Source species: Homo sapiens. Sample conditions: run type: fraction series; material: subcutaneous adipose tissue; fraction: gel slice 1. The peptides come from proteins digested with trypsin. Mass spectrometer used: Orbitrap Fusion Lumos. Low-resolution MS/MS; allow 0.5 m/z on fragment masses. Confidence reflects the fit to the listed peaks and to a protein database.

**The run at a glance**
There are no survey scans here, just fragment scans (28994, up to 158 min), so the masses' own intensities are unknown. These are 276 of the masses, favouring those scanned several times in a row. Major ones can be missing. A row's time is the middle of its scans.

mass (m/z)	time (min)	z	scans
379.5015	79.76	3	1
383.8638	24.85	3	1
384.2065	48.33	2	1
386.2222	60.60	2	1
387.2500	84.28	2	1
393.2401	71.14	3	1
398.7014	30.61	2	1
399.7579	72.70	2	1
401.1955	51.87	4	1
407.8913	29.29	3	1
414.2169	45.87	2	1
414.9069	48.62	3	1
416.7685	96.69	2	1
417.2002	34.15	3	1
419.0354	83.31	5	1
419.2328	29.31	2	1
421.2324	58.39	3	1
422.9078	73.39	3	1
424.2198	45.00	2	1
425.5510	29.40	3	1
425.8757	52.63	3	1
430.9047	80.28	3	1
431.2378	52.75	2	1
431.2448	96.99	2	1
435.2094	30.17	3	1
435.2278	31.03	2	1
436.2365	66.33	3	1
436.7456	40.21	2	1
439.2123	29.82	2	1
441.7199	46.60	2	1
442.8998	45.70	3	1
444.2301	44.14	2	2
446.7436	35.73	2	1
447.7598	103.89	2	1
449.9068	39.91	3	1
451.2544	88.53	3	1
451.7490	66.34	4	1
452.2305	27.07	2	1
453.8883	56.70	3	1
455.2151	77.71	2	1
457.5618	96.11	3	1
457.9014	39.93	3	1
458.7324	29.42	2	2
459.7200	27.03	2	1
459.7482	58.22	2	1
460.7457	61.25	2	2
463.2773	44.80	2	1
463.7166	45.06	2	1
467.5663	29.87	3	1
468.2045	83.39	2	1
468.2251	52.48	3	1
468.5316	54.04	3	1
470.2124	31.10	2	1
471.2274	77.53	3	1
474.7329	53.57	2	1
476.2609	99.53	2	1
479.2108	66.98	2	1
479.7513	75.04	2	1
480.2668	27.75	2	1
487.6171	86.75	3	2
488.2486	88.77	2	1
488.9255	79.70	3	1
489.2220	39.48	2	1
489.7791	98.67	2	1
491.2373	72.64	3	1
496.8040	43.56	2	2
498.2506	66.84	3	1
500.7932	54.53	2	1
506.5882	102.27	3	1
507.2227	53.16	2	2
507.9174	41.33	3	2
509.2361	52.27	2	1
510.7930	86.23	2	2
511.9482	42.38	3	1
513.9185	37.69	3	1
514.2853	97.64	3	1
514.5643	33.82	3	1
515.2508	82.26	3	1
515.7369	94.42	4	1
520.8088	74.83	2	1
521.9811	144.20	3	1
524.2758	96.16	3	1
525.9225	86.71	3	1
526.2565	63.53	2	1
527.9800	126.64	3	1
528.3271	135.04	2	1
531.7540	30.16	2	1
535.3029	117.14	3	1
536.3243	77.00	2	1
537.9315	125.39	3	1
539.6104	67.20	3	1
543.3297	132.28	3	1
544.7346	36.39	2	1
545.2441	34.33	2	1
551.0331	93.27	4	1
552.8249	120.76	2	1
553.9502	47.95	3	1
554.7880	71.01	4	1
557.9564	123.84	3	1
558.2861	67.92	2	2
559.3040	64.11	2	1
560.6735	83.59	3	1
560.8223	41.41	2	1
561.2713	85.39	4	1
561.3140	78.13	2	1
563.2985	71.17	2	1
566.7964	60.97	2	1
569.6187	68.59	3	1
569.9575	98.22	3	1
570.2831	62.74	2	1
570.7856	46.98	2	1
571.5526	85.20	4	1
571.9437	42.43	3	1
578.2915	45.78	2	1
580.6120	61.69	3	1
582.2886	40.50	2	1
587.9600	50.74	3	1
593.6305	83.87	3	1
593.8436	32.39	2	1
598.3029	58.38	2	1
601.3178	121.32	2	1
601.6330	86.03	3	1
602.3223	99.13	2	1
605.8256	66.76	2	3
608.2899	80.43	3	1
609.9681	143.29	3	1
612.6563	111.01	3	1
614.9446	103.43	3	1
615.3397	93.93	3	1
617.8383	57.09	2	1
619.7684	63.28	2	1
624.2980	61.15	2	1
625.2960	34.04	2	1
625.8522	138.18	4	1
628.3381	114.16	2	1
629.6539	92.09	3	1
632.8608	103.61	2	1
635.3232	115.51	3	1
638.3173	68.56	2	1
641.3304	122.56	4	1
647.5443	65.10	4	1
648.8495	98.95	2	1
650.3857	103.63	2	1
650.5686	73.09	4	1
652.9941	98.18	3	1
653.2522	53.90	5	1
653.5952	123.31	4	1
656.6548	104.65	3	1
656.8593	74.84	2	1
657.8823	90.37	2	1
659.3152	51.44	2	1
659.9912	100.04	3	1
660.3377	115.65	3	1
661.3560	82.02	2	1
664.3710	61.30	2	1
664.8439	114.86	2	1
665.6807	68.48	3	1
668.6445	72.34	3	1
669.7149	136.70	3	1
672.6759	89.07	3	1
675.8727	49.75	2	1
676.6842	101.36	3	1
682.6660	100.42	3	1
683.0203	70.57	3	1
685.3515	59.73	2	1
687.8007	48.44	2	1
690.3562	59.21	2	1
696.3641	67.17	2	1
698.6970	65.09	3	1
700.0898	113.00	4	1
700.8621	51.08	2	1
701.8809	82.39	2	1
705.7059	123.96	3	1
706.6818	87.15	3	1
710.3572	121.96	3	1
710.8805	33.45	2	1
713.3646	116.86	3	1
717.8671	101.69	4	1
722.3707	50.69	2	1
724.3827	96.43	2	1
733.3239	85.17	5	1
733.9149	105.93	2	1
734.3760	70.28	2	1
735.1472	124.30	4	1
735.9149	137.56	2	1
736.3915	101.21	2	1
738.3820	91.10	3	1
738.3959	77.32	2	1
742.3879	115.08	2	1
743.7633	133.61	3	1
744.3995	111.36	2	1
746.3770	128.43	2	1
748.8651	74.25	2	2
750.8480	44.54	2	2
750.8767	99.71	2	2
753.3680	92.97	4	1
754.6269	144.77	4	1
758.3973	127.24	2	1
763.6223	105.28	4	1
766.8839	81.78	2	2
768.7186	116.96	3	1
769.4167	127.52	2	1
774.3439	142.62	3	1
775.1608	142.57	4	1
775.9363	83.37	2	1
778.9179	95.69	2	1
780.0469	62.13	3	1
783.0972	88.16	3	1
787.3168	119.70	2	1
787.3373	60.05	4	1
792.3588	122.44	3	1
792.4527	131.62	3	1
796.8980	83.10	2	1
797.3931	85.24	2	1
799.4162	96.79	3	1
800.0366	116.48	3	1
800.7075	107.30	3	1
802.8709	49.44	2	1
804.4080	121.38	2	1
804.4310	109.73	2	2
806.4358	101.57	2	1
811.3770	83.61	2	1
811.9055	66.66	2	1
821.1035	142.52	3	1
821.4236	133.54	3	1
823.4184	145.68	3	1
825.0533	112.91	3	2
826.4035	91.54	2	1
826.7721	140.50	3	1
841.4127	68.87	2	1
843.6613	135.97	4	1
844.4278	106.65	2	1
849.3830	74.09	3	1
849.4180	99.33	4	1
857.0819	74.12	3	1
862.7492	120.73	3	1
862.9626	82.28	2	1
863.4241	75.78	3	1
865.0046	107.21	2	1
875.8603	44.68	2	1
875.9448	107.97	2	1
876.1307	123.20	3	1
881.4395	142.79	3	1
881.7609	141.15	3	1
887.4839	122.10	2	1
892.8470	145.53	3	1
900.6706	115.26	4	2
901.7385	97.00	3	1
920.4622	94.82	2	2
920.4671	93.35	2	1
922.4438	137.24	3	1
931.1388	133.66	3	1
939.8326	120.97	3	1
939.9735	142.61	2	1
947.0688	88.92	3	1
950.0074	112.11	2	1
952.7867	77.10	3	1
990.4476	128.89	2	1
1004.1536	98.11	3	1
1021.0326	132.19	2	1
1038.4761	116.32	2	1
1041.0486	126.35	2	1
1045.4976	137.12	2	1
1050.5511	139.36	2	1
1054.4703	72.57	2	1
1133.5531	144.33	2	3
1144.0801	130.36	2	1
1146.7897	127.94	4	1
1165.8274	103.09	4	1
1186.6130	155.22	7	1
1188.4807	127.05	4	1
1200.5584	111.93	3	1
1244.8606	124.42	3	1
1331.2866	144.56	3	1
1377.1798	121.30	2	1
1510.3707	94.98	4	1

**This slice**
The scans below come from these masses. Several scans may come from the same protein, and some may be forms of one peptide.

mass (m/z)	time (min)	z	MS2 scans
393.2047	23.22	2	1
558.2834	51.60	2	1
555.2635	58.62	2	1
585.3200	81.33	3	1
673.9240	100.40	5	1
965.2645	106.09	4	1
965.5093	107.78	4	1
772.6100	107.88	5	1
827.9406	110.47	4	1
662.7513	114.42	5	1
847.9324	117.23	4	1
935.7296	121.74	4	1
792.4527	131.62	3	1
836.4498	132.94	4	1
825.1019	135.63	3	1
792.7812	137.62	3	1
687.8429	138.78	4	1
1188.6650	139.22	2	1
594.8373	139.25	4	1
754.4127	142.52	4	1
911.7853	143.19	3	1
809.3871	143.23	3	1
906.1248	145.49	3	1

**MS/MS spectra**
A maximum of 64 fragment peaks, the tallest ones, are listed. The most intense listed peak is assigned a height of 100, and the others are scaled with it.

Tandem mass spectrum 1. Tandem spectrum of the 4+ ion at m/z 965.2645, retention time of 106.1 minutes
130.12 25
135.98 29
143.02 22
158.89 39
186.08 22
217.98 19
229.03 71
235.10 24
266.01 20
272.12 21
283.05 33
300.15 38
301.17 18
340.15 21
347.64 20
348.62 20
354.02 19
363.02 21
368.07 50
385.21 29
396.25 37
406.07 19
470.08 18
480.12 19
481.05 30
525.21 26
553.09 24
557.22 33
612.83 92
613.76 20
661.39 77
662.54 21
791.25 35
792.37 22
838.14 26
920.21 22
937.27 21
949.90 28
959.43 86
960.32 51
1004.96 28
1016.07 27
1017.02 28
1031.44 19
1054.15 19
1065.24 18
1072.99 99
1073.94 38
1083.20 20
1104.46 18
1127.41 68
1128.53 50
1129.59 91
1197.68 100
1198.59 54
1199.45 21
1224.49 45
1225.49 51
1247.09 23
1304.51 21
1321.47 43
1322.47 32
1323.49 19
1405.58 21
What each peak is: 272.12 is y2, 557.22 is y5, 347.64 is y6^2+, 791.25 is y7, 396.25 is y7^2+, 959.43 is y9, 1127.41 is y11, 1224.49 is y12, 612.83 is y12^2+, 1321.47 is y13, 661.39 is y13^2+, 1016.07 is y19^2+, 1072.99 is y20^2+, 1129.59 is y21^2+, 1197.68 is y22^2+, 1247.09 is y23^2+, 1004.96 is y29^3+, 1054.15 is y30^3+, 1083.20 is y31^3+, 229.03 is b3, 1405.58 is b28-H2O^2+, 470.08 is a6, 368.07 is b5-NH3 or y3-NH3, 385.21 is y3 or b5, 480.12 is b6-H2O or y9^2+, 1304.51 is y24^2+ or y13-NH3, 792.37 is y7 isotope, 960.32 is y9 isotope, 1128.53 is y11 isotope, 1322.47 is y13 isotope
ID: GGNVGINSFGFGGSNVHIILRPNTQPPPAPAPHATLPR
Estimated confidence: 99%
Other possibilities: n/a
From: Fatty acid synthase (FASN, P49327)

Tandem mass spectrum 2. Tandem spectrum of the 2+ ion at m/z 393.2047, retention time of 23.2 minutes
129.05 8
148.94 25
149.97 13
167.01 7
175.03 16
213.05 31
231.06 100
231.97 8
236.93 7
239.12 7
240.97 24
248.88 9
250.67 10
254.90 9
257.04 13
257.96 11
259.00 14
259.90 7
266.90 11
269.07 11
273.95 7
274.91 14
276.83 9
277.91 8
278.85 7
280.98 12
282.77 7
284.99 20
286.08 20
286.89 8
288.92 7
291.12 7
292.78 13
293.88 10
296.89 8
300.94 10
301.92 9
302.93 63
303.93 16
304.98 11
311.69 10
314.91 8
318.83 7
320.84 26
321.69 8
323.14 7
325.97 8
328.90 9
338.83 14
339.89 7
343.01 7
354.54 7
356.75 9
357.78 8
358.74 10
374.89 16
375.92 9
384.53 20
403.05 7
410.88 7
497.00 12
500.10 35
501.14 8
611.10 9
What each peak is: 175.03 is y1, 288.92 is y2, 403.05 is y4, 500.10 is y5, 250.67 is y5^2+, 286.08 is b2, 497.00 is b5, 611.10 is b6, 269.07 is b2-NH3, 129.05 is a1, 501.14 is y5 isotope
ID: REPGGNR
Estimated confidence: 90%
Other possibilities: n/a
From: Fatty acid synthase (FASN, P49327)

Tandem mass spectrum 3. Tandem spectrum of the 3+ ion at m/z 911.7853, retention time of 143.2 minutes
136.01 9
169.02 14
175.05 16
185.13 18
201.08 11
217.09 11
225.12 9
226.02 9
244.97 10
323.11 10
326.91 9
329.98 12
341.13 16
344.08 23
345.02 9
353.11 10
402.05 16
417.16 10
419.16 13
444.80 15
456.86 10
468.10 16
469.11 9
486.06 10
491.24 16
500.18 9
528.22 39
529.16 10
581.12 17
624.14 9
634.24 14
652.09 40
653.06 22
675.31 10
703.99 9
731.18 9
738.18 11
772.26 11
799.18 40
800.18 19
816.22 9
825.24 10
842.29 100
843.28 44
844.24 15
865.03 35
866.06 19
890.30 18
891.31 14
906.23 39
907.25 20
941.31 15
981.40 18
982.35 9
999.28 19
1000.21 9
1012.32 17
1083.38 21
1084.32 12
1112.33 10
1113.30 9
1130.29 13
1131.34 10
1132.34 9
What each peak is: 175.05 is y1, 419.16 is y3, 738.18 is y6, 906.23 is y8, 353.11 is b3, 468.10 is b4, 581.12 is b5, 652.09 is b6, 799.18 is b7, 456.86 is b8^2+, 999.28 is b9, 500.18 is b9^2+, 1130.29 is b10, 865.03 is b16^2+, 402.05 is y3-NH3, 1112.33 is b10-H2O, 624.14 is a6, 653.06 is b6 isotope, 800.18 is b7 isotope, 907.25 is y8 isotope, 1000.21 is b9 isotope, 1131.34 is b10 isotope
ID: HSQDLAFLSMLN[+0.9840]DIAAVPATAM[+15.9949]PFR
Estimated confidence: 90%
Other possibilities: n/a
From: Fatty acid synthase (FASN, P49327)

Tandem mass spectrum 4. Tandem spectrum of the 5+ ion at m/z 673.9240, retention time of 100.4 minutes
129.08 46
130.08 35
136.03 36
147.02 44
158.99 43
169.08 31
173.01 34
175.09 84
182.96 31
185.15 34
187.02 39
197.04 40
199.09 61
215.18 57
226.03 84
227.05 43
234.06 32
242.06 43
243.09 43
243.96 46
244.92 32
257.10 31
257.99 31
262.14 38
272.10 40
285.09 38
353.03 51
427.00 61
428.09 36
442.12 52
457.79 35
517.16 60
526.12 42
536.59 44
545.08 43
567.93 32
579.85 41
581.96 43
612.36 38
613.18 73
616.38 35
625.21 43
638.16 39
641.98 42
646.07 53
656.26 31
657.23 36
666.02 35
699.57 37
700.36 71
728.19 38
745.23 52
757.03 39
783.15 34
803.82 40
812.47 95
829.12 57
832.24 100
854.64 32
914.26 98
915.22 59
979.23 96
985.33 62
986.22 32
What each peak is: 175.09 is y1, 427.00 is y3, 526.12 is y4, 613.18 is y5, 728.19 is y6, 914.26 is y8, 985.33 is y9, 625.21 is b5, 812.47 is b14^2+, 234.06 is a2, 915.22 is y8 isotope, 986.22 is y9 isotope
ID: NFLHLTDKDGEQPQILLEDSSAGEDSVHDR
Estimated confidence: 99%
Other possibilities: n/a
From: Ubiquitin carboxyl-terminal hydrolase 47 (USP47, Q96K76)

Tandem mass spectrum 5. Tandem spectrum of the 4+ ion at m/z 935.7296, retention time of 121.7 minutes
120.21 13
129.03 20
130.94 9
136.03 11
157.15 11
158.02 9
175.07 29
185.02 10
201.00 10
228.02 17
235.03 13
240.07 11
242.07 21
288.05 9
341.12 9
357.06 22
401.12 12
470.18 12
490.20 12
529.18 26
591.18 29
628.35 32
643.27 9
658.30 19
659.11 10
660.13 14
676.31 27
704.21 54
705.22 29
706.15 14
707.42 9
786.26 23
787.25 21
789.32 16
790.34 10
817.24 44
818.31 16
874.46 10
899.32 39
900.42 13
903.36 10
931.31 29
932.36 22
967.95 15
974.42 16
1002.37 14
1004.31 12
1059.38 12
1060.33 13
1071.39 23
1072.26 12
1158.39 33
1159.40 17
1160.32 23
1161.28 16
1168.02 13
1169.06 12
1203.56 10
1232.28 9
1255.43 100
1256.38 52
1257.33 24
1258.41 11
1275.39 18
What each peak is: 175.07 is y1, 288.05 is y2, 401.12 is y3, 529.18 is y4, 658.30 is y5, 786.26 is y6, 899.32 is y7, 1071.39 is y9, 1158.39 is y10, 1255.43 is y11, 628.35 is y11^2+, 490.20 is b4, 591.18 is b5, 704.21 is b6, 817.24 is b7, 931.31 is b8, 1002.37 is b9, 1059.38 is b10, 1275.39 is b12, 967.95 is b18-H2O^2+, 1060.33 is b20-H2O^2+, 228.02 is a2, 789.32 is a7, 974.42 is a9, 201.00 is y3^2+ or b3-H2O^2+, 903.36 is a8 or b17-H2O^2+, 1160.32 is b11 or b22-H2O^2+, 136.03 is Imm-Y, 659.11 is y5 isotope, 705.22 is b6 isotope, 818.31 is b7 isotope, 900.42 is y7 isotope, 932.36 is b8 isotope, 1072.26 is y9 isotope, 1159.40 is y10 isotope, 1256.38 is y11 isotope
ID: RVYATILNAGTN[+0.9840]TDGFKEQGVTFPSGDIQEQLIR
Estimated confidence: 55%
Other possibilities: RVYATILN[+0.9840]AGTNTDGFKEQGVTFPSGDIQEQLIR (15%); RVYATILNAGTNTDGFKEQ[+0.9840]GVTFPSGDIQEQLIR (10%); RVYATILNAGTNTDGFKEQGVTFPSGDIQ[+0.9840]EQLIR (5%)
From: Fatty acid synthase (FASN, P49327)

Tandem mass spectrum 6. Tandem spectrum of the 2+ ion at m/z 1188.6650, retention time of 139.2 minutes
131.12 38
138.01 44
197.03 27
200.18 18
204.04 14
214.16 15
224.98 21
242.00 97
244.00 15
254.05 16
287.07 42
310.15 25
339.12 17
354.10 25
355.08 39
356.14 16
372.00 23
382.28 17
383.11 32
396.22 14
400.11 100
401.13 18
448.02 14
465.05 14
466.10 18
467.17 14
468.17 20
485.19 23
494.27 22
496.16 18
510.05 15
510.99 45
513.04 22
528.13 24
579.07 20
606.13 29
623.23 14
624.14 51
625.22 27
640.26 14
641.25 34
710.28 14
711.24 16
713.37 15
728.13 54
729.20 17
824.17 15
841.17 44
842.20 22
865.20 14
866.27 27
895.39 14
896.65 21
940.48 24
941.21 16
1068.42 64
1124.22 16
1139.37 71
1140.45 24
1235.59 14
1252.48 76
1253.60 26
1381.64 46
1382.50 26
What each peak is: 244.00 is y2, 400.11 is y3, 728.13 is y6, 841.17 is y7, 940.48 is y8, 1068.42 is y9, 1139.37 is y10, 1252.48 is y11, 1381.64 is y12, 242.00 is b2, 355.08 is b3, 641.25 is b6, 383.11 is y3-NH3, 640.26 is y5-NH3, 710.28 is y6-H2O, 711.24 is y6-NH3, 1235.59 is y11-NH3, 224.98 is b2-NH3, 510.05 is b5-NH3, 623.23 is b6-H2O, 624.14 is b6-NH3, 865.20 is b8-NH3, 214.16 is a2, 401.13 is y3 isotope, 625.22 is b6-NH3 isotope, 729.20 is y6 isotope, 842.20 is y7 isotope, 1140.45 is y10 isotope, 1253.60 is y11 isotope, 1382.50 is y12 isotope
ID: LQLN[+0.9840]GNLQLELAQVLAQERPK
Estimated confidence: 55%
Other possibilities: LQLNGN[+0.9840]LQLELAQVLAQERPK (30%)
From: Fatty acid synthase (FASN, P49327)

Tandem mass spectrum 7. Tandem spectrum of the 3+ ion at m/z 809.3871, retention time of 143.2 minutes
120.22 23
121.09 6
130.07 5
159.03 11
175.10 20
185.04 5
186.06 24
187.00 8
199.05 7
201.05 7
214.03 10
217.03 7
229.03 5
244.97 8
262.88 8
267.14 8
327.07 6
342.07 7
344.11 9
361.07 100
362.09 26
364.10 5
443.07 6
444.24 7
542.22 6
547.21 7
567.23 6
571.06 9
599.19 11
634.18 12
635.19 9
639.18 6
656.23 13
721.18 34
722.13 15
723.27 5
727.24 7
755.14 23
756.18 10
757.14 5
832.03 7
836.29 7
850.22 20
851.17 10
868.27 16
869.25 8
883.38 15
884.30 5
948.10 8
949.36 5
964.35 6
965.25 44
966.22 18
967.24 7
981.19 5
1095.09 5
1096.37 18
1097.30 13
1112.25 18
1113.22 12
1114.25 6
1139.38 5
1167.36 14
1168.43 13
What each peak is: 175.10 is y1, 361.07 is y2, 547.21 is y4, 634.18 is y5, 721.18 is y6, 850.22 is y7, 965.25 is y8, 1112.25 is y9, 836.29 is y14^2+, 214.03 is b2, 599.19 is b5, 656.23 is b6, 755.14 is b7, 868.27 is b8, 1096.37 is b10, 1167.36 is b11, 344.11 is y2-NH3, 639.18 is b6-NH3, 964.35 is b9-NH3, 186.06 is a2, 727.24 is a7, 159.03 is Imm-W, 362.09 is y2 isotope, 722.13 is y6 isotope, 756.18 is b7 isotope, 851.17 is y7 isotope, 869.25 is b8 isotope, 966.22 is y8 isotope, 1097.30 is b10 isotope, 1113.22 is y9 isotope
ID: NVTFHGVLLDAFFN[+0.9840]ESSADWR
Estimated confidence: 95%
Other possibilities: n/a
From: Fatty acid synthase (FASN, P49327)

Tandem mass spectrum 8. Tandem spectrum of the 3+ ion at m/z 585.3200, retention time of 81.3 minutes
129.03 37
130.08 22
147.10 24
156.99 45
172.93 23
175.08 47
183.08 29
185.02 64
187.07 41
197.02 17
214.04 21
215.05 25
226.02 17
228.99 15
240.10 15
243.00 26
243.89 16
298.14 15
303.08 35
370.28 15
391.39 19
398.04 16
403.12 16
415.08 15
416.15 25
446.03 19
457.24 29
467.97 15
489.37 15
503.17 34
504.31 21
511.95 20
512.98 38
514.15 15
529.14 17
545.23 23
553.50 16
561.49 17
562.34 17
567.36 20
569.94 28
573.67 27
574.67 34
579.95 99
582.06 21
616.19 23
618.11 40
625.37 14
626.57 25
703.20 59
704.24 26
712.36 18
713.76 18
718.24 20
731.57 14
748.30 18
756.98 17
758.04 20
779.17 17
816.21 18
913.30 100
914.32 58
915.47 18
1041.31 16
What each peak is: 175.08 is y1, 303.08 is y2, 416.15 is y3, 545.23 is y4, 616.19 is y5, 703.20 is y6, 816.21 is y7, 913.30 is y8, 457.24 is y8^2+, 1041.31 is y9, 185.02 is b2, 298.14 is b3, 156.99 is a2 or y1-H2O, 569.94 is b11^2+ or y10-H2O^2+, 704.24 is y6 isotope, 914.32 is y8 isotope
ID: IAIENGDQPLSAELKR
Estimated confidence: 99%
Other possibilities: n/a
From: Son of sevenless homolog 1 (SOS1, Q07889)

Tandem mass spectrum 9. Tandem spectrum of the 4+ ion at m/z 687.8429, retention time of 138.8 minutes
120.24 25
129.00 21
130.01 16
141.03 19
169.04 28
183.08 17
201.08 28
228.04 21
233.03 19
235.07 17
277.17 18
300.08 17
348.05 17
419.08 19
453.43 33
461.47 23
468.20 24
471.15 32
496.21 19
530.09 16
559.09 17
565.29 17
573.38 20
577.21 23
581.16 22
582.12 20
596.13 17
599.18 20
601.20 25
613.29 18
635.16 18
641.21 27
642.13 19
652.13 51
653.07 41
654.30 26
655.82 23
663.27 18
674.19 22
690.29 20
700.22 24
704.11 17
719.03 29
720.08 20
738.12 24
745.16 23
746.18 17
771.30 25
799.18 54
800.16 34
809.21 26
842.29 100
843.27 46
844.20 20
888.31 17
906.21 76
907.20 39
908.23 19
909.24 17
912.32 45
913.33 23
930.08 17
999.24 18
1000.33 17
Compared with scan 3, the neutral mass is about 15.01 Da heavier. Recurring here: that scan's b5, b6, b7, b9, y3, y6 and y8.
What each peak is: 419.08 is y3, 738.12 is y6, 809.21 is y7, 906.21 is y8, 581.16 is b5, 652.13 is b6, 799.18 is b7, 912.32 is b8, 999.24 is b9, 888.31 is y8-H2O, 635.16 is b6-NH3, 745.16 is y14^2+ or b13^2+, 800.16 is b7 isotope, 907.20 is y8 isotope, 913.33 is b8 isotope
ID: HSQDLAFLSM[+15.9949]LNDIAAVPATAM[+15.9949]PFR
Estimated confidence: 99%
Other possibilities: n/a
From: Fatty acid synthase (FASN, P49327)

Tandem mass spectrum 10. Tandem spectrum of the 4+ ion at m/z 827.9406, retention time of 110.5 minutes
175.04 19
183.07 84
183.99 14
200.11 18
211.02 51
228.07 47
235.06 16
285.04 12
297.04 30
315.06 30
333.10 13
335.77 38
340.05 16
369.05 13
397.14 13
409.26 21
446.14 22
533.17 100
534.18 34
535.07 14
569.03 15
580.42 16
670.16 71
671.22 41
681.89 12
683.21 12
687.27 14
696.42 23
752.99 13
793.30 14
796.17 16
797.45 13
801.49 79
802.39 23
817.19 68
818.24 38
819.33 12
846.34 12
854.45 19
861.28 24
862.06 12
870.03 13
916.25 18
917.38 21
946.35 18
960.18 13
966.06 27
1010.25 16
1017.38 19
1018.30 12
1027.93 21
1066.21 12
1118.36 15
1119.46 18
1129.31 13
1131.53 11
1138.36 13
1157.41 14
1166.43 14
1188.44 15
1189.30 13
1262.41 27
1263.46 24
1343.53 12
What each peak is: 175.04 is y1, 333.10 is y3, 446.14 is y4, 533.17 is y5, 670.16 is y6, 335.77 is y6^2+, 817.19 is y7, 409.26 is y7^2+, 916.25 is y8, 1017.38 is y9, 1118.36 is y10, 1262.41 is y12, 752.99 is y14^2+, 801.49 is y15^2+, 870.03 is y16^2+, 580.42 is y16^3+, 1027.93 is y28^3+, 228.07 is b2, 854.45 is b15^2+, 683.21 is b18^3+, 211.02 is b2-NH3, 297.04 is b3-H2O, 315.06 is b3 or y3-H2O, 534.18 is y5 isotope, 671.22 is y6 isotope, 818.24 is y7 isotope, 1018.30 is y9 isotope, 1263.46 is y12 isotope
ID: LNSVQSSERPLFLVHPIEGSTTVFHSLASR
Estimated confidence: 99%
Other possibilities: n/a
From: Fatty acid synthase (FASN, P49327)

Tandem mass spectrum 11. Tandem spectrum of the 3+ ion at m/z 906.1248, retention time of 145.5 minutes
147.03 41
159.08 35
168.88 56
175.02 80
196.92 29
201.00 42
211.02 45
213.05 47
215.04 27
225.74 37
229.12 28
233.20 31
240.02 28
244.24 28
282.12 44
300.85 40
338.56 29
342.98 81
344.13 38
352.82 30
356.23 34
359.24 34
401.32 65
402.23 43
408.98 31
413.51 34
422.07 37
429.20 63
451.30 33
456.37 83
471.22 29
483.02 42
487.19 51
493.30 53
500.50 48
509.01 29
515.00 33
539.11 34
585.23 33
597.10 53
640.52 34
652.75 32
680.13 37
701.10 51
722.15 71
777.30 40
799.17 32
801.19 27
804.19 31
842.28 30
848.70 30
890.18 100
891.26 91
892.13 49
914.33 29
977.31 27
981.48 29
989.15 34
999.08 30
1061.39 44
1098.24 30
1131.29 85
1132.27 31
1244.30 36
Relative to scan 3, this peptide measures about 16.98 Da lighter. Shared peaks include scan 3's b3, b7, b9 and y1.
What each peak is: 175.02 is y1, 722.15 is y6, 890.18 is y8, 989.15 is y9, 1131.29 is y11, 1244.30 is y12, 680.13 is y13^2+, 352.82 is b3, 799.17 is b7, 999.08 is b9, 914.33 is b17^2+, 981.48 is b9-H2O, 196.92 is a2, 1132.27 is y11 isotope
ID: HSQDLAFLSMLNDIAAVPATAMPFR
Estimated confidence: 99%
Other possibilities: n/a
From: Fatty acid synthase (FASN, P49327)

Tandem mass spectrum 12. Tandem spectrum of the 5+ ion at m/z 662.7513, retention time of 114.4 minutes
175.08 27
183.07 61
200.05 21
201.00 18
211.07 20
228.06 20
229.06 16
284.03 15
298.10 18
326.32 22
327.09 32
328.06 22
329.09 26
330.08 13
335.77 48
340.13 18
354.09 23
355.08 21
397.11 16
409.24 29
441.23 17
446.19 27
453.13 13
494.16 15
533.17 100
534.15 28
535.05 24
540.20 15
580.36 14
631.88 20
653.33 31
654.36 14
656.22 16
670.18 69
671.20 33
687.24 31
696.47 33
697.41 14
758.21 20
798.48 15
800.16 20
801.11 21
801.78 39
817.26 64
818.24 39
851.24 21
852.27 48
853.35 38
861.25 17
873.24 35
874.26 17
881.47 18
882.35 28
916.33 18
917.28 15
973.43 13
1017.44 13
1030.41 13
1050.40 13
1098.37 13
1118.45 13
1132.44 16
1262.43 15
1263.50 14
What each peak is: 175.08 is y1, 446.19 is y4, 533.17 is y5, 670.18 is y6, 335.77 is y6^2+, 817.26 is y7, 409.24 is y7^2+, 916.33 is y8, 1017.44 is y9, 1118.45 is y10, 1262.43 is y12, 631.88 is y12^2+, 696.47 is y13^2+, 801.78 is y15^2+, 580.36 is y16^3+, 211.07 is b2-H2O, 298.10 is b3-H2O, 397.11 is b4-H2O, 534.15 is y5 isotope, 671.20 is y6 isotope, 818.24 is y7 isotope, 1263.50 is y12 isotope
ID: LN[+0.9840]SVQSSERPLFLVHPIEGSTTVFHSLASR
Estimated confidence: 25%
Other possibilities: LNSVQSSER[+0.9840]PLFLVHPIEGSTTVFHSLASR (5%)
From: Fatty acid synthase (FASN, P49327), if the peptide is right

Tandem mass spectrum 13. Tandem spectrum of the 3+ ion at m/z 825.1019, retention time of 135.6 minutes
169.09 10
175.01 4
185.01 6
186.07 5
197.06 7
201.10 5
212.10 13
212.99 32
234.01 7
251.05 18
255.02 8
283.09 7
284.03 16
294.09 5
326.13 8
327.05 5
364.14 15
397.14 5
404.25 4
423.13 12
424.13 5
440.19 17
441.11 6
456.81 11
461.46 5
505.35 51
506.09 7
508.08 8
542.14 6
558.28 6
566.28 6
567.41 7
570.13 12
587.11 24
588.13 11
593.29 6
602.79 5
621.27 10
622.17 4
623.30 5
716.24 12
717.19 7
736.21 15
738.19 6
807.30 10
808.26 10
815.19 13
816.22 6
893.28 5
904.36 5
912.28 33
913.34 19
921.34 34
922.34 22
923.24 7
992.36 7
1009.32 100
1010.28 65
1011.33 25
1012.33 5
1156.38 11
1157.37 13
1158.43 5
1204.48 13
What each peak is: 175.01 is y1, 440.19 is y4, 587.11 is y5, 294.09 is y5^2+, 716.24 is y6, 815.19 is y7, 912.28 is y8, 456.81 is y8^2+, 1009.32 is y9, 505.35 is y9^2+, 1156.38 is y10, 251.05 is b2, 364.14 is b3, 508.08 is b5, 621.27 is b6, 736.21 is b7, 807.30 is b8, 404.25 is b8^2+, 921.34 is b9, 567.41 is b11^2+, 1204.48 is b12, 602.79 is b12^2+, 326.13 is y3-NH3, 570.13 is y5-NH3, 992.36 is y9-NH3, 904.36 is b9-NH3, 558.28 is b11-H2O^2+, 423.13 is y4-NH3 or a4, 441.11 is y4 isotope, 588.13 is y5 isotope, 622.17 is b6 isotope, 717.19 is y6 isotope, 816.22 is y7 isotope, 913.34 is y8 isotope, 922.34 is b9 isotope, 1010.28 is y9 isotope
ID: LHLSGIDANPN[+0.9840]ALFPPVEFPAPR
Estimated confidence: 50%
Other possibilities: LHLSGIDAN[+0.9840]PNALFPPVEFPAPR (40%)
From: Fatty acid synthase (FASN, P49327)

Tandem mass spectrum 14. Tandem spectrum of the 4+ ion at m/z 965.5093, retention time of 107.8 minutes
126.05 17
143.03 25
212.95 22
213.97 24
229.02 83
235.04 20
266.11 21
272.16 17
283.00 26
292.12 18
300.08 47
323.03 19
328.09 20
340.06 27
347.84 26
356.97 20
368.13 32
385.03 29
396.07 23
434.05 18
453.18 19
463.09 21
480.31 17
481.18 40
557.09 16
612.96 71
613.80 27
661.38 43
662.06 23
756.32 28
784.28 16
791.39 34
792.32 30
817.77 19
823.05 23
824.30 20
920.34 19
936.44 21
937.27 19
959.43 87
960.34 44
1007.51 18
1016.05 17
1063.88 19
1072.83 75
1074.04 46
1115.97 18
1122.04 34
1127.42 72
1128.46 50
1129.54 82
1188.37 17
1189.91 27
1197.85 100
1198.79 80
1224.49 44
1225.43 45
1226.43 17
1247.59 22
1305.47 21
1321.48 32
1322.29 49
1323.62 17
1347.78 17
What each peak is: 272.16 is y2, 557.09 is y5, 347.84 is y6^2+, 791.39 is y7, 396.07 is y7^2+, 959.43 is y9, 480.31 is y9^2+, 1127.42 is y11, 1224.49 is y12, 612.96 is y12^2+, 1321.48 is y13, 661.38 is y13^2+, 1016.05 is y19^2+, 1072.83 is y20^2+, 1129.54 is y21^2+, 1197.85 is y22^2+, 1247.59 is y23^2+, 229.02 is b3, 328.09 is b4, 356.97 is a5, 385.03 is y3 or b5, 960.34 is y9 isotope, 1128.46 is y11 isotope
ID: GGNVGINSFGFGGSN[+0.9840]VHIILRPNTQPPPAPAPHATLPR
Estimated confidence: 30%
Other possibilities: GGNVGINSFGFGGSNVHIILRPN[+0.9840]TQPPPAPAPHATLPR (25%); GGNVGINSFGFGGSNVHIILRPNTQ[+0.9840]PPPAPAPHATLPR (10%); GGNVGINSFGFGGSNVHIILR[+0.9840]PNTQPPPAPAPHATLPR (5%)
From: Fatty acid synthase (FASN, P49327), if the peptide is right

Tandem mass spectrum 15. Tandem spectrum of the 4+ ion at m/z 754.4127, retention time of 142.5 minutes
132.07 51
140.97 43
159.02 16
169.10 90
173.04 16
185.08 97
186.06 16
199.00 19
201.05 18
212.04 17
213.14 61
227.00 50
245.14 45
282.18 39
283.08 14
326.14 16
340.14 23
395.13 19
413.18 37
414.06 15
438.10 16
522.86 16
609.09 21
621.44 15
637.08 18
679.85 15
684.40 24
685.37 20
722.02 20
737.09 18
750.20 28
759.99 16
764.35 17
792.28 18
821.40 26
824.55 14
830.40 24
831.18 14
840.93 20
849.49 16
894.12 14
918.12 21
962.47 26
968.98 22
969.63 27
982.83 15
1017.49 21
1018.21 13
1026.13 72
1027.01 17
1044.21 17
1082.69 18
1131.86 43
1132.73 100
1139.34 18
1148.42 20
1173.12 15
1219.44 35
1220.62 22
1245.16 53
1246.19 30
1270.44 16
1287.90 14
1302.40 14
What each peak is: 132.07 is y1, 245.14 is y2, 213.14 is b2, 326.14 is b3, 962.47 is b9, 1148.42 is b10, 982.83 is b17^2+, 1131.86 is b20^2+, 227.00 is y2-H2O, 1017.49 is b18-H2O^2+, 185.08 is a2, 821.40 is a8, 395.13 is b4-H2O or y4-H2O, 413.18 is y4 or b4, 830.40 is y22^3+ or b22^3+, 840.93 is b15^2+ or y15-H2O^2+, 1245.16 is y22^2+ or b22^2+, 750.20 is parent-H2O^4+, 159.02 is Imm-W
ID: VLLSLEHGLWAPNLHFHSPNPEIPALL
Estimated confidence: 99%
Other possibilities: n/a
From: Fatty acid synthase (FASN, P49327)

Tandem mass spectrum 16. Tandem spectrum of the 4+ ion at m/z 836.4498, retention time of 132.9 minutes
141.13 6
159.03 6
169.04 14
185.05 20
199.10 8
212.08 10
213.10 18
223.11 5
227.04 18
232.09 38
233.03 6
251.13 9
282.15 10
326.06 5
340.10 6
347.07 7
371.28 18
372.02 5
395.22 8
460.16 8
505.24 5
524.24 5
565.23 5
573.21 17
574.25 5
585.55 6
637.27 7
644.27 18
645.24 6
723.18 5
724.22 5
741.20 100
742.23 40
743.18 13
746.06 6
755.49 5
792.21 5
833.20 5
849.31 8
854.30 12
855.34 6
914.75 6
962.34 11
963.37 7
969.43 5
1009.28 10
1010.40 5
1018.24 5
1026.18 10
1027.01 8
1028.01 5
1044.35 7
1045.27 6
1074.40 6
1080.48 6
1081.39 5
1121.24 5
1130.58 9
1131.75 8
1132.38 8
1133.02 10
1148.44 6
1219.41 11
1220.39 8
Compared with scan 15, this peptide measures about 328.15 Da heavier. The peaks in common include scan 15's b2, b3, b9 and b10. Moved by the same mass: scan 15's y1 to 460.16 (y4 here), y2 to 573.21 (y5 here).
What each peak is: 232.09 is y2, 347.07 is y3, 460.16 is y4, 573.21 is y5, 644.27 is y6, 741.20 is y7, 371.28 is y7^2+, 854.30 is y8, 1080.48 is y10, 213.10 is b2, 326.06 is b3, 792.21 is b7, 849.31 is b8, 962.34 is b9, 1148.44 is b10, 1219.41 is b11, 1026.18 is b18^2+, 1132.38 is b20^2+, 723.18 is y7-H2O, 724.22 is y7-NH3, 637.27 is b6-H2O, 1130.58 is b10-H2O, 185.05 is a2, 159.03 is Imm-W, 574.25 is y5 isotope, 645.24 is y6 isotope, 742.23 is y7 isotope, 855.34 is y8 isotope, 963.37 is b9 isotope, 1081.39 is y10 isotope, 1131.75 is b10-H2O isotope, 1220.39 is b11 isotope
ID: VLLSLEHGLWAPNLHFHSPNPEIPALLDGR
Estimated confidence: 99%
Other possibilities: n/a
From: Fatty acid synthase (FASN, P49327)

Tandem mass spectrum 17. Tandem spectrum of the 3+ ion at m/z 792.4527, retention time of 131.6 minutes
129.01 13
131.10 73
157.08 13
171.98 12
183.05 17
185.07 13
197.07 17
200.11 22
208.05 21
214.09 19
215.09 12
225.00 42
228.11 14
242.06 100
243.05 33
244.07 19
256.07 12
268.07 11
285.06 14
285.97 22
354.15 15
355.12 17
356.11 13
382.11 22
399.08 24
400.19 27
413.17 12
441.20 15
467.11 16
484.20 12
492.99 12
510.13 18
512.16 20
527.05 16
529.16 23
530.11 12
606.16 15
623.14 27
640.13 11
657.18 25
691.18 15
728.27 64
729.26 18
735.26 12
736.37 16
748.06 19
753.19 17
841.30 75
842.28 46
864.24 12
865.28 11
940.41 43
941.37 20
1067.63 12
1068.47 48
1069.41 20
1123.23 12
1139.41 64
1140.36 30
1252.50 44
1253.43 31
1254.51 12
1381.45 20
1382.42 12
What each peak is: 244.07 is y2, 400.19 is y3, 529.16 is y4, 657.18 is y5, 728.27 is y6, 841.30 is y7, 940.41 is y8, 1068.47 is y9, 1139.41 is y10, 1252.50 is y11, 691.18 is y12^2+, 748.06 is y13^2+, 1067.63 is y19^2+, 242.06 is b2, 355.12 is b3, 640.13 is b6, 753.19 is b7, 129.01 is y1-H2O, 382.11 is y3-H2O, 512.16 is y4-NH3, 225.00 is b2-NH3, 623.14 is b6-NH3, 735.26 is b7-H2O, 864.24 is b8-NH3, 214.09 is a2, 441.20 is b8^2+ or a4, 729.26 is y6 isotope, 842.28 is y7 isotope, 941.37 is y8 isotope, 1069.41 is y9 isotope, 1140.36 is y10 isotope, 1253.43 is y11 isotope
ID: LQLNGNLQLELAQVLAQERPK
Estimated confidence: 99%
Other possibilities: n/a
From: Fatty acid synthase (FASN, P49327)

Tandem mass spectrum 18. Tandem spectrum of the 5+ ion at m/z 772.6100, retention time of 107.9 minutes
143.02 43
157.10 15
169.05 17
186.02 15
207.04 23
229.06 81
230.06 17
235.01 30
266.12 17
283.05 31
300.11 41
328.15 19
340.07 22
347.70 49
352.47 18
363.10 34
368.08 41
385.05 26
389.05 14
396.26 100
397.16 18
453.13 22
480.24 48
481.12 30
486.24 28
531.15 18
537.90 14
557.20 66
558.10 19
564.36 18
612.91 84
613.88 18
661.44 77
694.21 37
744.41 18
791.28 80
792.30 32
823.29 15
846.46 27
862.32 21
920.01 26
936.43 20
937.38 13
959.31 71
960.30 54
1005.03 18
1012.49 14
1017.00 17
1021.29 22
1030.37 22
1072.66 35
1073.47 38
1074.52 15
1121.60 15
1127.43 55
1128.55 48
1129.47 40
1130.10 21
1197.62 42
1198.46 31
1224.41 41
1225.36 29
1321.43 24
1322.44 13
What each peak is: 486.24 is y4, 557.20 is y5, 694.21 is y6, 347.70 is y6^2+, 791.28 is y7, 396.26 is y7^2+, 862.32 is y8, 959.31 is y9, 480.24 is y9^2+, 1030.37 is y10, 1127.43 is y11, 564.36 is y11^2+, 1224.41 is y12, 612.91 is y12^2+, 1321.43 is y13, 661.44 is y13^2+, 1072.66 is y20^2+, 1197.62 is y22^2+, 1005.03 is y29^3+, 229.06 is b3, 1012.49 is y10-H2O, 368.08 is y3-NH3 or b5-NH3, 385.05 is y3 or b5, 558.10 is y5 isotope, 792.30 is y7 isotope, 960.30 is y9 isotope, 1128.55 is y11 isotope, 1225.36 is y12 isotope, 1322.44 is y13 isotope
ID: GGNVGINSFGFGGSN[+0.9840]VHIILRPNTQPPPAPAPHATLPR
Estimated confidence: 35%
Other possibilities: GGNVGINSFGFGGSNVHIILRPN[+0.9840]TQPPPAPAPHATLPR (25%); GGNVGINSFGFGGSNVHIILR[+0.9840]PNTQPPPAPAPHATLPR (20%); GGNVGINSFGFGGSNVHIILRPNTQ[+0.9840]PPPAPAPHATLPR (5%)
From: Fatty acid synthase (FASN, P49327)

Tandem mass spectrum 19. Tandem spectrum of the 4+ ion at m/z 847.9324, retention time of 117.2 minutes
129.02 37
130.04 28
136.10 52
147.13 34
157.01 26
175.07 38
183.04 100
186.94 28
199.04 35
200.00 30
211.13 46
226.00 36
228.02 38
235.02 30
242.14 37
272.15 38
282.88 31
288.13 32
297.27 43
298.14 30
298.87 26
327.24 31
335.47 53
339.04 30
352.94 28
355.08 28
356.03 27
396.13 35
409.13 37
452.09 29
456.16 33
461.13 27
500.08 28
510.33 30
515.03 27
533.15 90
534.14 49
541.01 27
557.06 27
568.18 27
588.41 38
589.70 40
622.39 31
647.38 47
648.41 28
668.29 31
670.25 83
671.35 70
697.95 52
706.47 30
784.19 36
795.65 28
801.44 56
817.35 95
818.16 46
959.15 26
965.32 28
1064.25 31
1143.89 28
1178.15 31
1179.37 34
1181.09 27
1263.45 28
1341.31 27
What each peak is: 175.07 is y1, 533.15 is y5, 670.25 is y6, 817.35 is y7, 409.13 is y7^2+, 801.44 is y15^2+, 228.02 is b2, 589.70 is b10^2+, 157.01 is y1-H2O, 396.13 is b4-H2O, 1263.45 is a11, 541.01 is b10-H3PO4^2+ or b9^2+, 818.16 is y7 isotope
ID: LNSVQSS[+79.9663]ERPLFLVHPIEGSTTVFHSLASR
Estimated confidence: 30%
Other possibilities: LNSVQS[+79.9663]SERPLFLVHPIEGSTTVFHSLASR (20%); LNS[+79.9663]VQSSERPLFLVHPIEGSTTVFHSLASR (20%); LNSVQSSERPLFLVHPIEGSTT[+79.9663]VFHSLASR (5%)
From: Fatty acid synthase (FASN, P49327), if the peptide is right

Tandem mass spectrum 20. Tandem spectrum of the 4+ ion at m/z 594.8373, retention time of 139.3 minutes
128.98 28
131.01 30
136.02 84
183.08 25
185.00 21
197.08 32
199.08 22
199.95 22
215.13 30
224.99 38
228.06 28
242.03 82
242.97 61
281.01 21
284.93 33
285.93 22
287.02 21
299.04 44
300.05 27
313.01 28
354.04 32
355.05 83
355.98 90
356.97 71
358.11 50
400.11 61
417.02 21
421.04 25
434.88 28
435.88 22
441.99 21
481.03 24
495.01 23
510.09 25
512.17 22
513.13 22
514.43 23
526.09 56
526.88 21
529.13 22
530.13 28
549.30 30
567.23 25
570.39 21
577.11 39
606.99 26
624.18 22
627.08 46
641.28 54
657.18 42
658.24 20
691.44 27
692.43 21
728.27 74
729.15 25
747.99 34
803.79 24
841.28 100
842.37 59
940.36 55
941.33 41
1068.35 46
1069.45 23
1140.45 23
Against scan 17, this peptide measures about 0.98 Da heavier. Recurring here: scan 17's y3, y4, y5, y6, y7, y8, y12^2+ and y13^2+.
What each peak is: 400.11 is y3, 529.13 is y4, 657.18 is y5, 728.27 is y6, 841.28 is y7, 421.04 is y7^2+, 940.36 is y8, 570.39 is y10^2+, 627.08 is y11^2+, 691.44 is y12^2+, 747.99 is y13^2+, 242.03 is b2, 355.05 is b3, 641.28 is b6, 128.98 is y1-H2O, 512.17 is y4-NH3, 224.99 is b2-NH3, 510.09 is b5-NH3, 624.18 is b6-NH3, 1068.35 is y9 or y19^2+, 658.24 is y5 isotope, 729.15 is y6 isotope, 842.37 is y7 isotope, 941.33 is y8 isotope
ID: LQLN[+0.9840]GNLQLELAQVLAQERPK
Estimated confidence: 70%
Other possibilities: LQLNGN[+0.9840]LQLELAQVLAQERPK (20%)
From: Fatty acid synthase (FASN, P49327)

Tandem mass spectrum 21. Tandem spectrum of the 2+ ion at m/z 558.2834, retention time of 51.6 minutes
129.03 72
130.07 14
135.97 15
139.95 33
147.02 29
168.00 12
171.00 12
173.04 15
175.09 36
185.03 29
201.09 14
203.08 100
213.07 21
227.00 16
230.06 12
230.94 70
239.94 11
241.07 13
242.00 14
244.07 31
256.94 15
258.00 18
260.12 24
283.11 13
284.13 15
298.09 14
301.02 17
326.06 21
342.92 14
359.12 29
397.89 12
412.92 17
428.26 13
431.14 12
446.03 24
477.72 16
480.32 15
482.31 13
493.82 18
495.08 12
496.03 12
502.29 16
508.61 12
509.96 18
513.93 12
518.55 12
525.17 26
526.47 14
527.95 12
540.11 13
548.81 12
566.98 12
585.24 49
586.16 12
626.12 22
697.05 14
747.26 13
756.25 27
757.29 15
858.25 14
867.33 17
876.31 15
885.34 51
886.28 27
What each peak is: 147.02 is y1, 260.12 is y2, 359.12 is y3, 585.24 is y5, 756.25 is y7, 885.34 is y8, 230.94 is b2, 129.03 is y1-H2O, 867.33 is y8-H2O, 213.07 is b2-H2O, 203.08 is a2, 586.16 is y5 isotope, 757.29 is y7 isotope, 886.28 is y8 isotope
ID: TEEGNPEVLK
Estimated confidence: 99%
Other possibilities: n/a
From: Son of sevenless homolog 1 (SOS1, Q07889)

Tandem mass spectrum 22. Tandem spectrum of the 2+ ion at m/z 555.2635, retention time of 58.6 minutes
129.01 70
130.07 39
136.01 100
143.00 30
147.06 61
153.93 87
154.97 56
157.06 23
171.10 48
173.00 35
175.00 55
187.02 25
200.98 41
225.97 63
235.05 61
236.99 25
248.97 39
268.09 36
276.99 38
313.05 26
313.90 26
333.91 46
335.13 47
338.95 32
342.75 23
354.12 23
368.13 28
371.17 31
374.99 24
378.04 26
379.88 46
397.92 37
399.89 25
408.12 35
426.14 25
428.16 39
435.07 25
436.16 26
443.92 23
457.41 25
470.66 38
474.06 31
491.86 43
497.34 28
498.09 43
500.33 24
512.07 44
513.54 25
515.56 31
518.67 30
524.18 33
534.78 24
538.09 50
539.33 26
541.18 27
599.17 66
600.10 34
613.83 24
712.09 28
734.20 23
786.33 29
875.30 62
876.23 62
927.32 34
What each peak is: 147.06 is y1, 335.13 is y3, 498.09 is y4, 599.17 is y5, 712.09 is y6, 875.30 is y7, 235.05 is b2, 397.92 is b3, 129.01 is y1-H2O, 136.01 is Imm-Y, 600.10 is y5 isotope
ID: SM[+15.9949]YITYSTK
Estimated confidence: 99%
Other possibilities: n/a
From: Thiamine transporter 2 (SLC19A3, Q9BZV2)

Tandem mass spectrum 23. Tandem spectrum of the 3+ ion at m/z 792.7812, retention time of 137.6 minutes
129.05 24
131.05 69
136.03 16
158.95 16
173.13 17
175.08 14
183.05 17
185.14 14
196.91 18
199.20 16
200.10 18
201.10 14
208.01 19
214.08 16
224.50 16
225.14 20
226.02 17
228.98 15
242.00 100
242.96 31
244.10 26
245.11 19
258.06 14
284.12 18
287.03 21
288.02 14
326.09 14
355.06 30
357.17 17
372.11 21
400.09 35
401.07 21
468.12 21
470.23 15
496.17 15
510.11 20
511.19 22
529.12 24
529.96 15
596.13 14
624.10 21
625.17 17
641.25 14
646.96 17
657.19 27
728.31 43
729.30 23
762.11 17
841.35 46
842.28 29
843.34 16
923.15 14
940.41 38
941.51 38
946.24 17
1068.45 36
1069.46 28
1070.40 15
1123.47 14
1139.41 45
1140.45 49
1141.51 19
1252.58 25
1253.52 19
Relative to scan 17, this peptide measures about 0.99 Da heavier. The peaks in common include scan 17's y4, y5, y6, y7, y8, y9, y10 and y11.
What each peak is: 400.09 is y3, 529.12 is y4, 657.19 is y5, 728.31 is y6, 841.35 is y7, 940.41 is y8, 1068.45 is y9, 1139.41 is y10, 1252.58 is y11, 242.00 is b2, 355.06 is b3, 470.23 is b4, 641.25 is b6, 511.19 is y4-H2O, 510.11 is b5-NH3, 214.08 is a2, 729.30 is y6 isotope, 842.28 is y7 isotope, 1069.46 is y9 isotope, 1253.52 is y11 isotope
ID: LQLN[+0.9840]GNLQLELAQVLAQERPK
Estimated confidence: 95%
Other possibilities: n/a
From: Fatty acid synthase (FASN, P49327)

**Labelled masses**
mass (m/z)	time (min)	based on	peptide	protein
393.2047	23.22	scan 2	REPGGNR	FASN
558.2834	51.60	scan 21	TEEGNPEVLK	SOS1
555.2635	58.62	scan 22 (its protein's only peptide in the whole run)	SM[+15.9949]YITYSTK	SLC19A3 (rests on one peptide)
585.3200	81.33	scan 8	IAIENGDQPLSAELKR	SOS1
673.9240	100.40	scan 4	NFLHLTDKDGEQPQILLEDSSAGEDSVHDR	USP47
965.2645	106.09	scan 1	GGNVGINSFGFGGSNVHIILRPNTQPPPAPAPHATLPR	FASN
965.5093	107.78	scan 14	GGNVGINSFGFGGSN[+0.9840]VHIILRPNTQPPPAPAPHATLPR (only a guess)	FASN, if the peptide is right
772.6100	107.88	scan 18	GGNVGINSFGFGGSN[+0.9840]VHIILRPNTQPPPAPAPHATLPR (site uncertain)	FASN
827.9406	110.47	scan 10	LNSVQSSERPLFLVHPIEGSTTVFHSLASR	FASN
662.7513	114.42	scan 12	LN[+0.9840]SVQSSERPLFLVHPIEGSTTVFHSLASR (only a guess)	FASN, if the peptide is right
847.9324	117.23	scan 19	LNSVQSS[+79.9663]ERPLFLVHPIEGSTTVFHSLASR (only a guess)	FASN, if the peptide is right
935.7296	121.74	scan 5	RVYATILNAGTN[+0.9840]TDGFKEQGVTFPSGDIQEQLIR (site uncertain)	FASN
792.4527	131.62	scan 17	LQLNGNLQLELAQVLAQERPK	FASN
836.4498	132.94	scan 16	VLLSLEHGLWAPNLHFHSPNPEIPALLDGR	FASN
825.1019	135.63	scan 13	LHLSGIDANPN[+0.9840]ALFPPVEFPAPR (site uncertain)	FASN
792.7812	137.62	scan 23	LQLN[+0.9840]GNLQLELAQVLAQERPK	FASN
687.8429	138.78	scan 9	HSQDLAFLSM[+15.9949]LNDIAAVPATAM[+15.9949]PFR	FASN
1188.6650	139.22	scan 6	LQLN[+0.9840]GNLQLELAQVLAQERPK (site uncertain)	FASN
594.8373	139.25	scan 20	LQLN[+0.9840]GNLQLELAQVLAQERPK (site uncertain)	FASN
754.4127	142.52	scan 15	VLLSLEHGLWAPNLHFHSPNPEIPALL	FASN
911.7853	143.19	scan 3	HSQDLAFLSMLN[+0.9840]DIAAVPATAM[+15.9949]PFR	FASN
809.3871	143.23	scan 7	NVTFHGVLLDAFFN[+0.9840]ESSADWR	FASN
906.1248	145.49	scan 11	HSQDLAFLSMLNDIAAVPATAMPFR	FASN

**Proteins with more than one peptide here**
- Scans 1, 2, 3, 5, 6, 7, 9, 10, 11, 13, 15, 16, 17, 18, 20 and 23: 10 peptides of Fatty acid synthase (FASN, P49327). These scans cover residues 241-274, 344-373, 385-422, 444-468, 803-825, 1188-1208, 1462-1468, 1788-1808 and 2234-2263 of its 2511 residues. Scans 12, 14 and 19 may belong here too.
- Scans 8 and 21: 2 peptides of Son of sevenless homolog 1 (SOS1, Q07889). These scans cover residues 661-676 and 940-949 of its 1333 residues.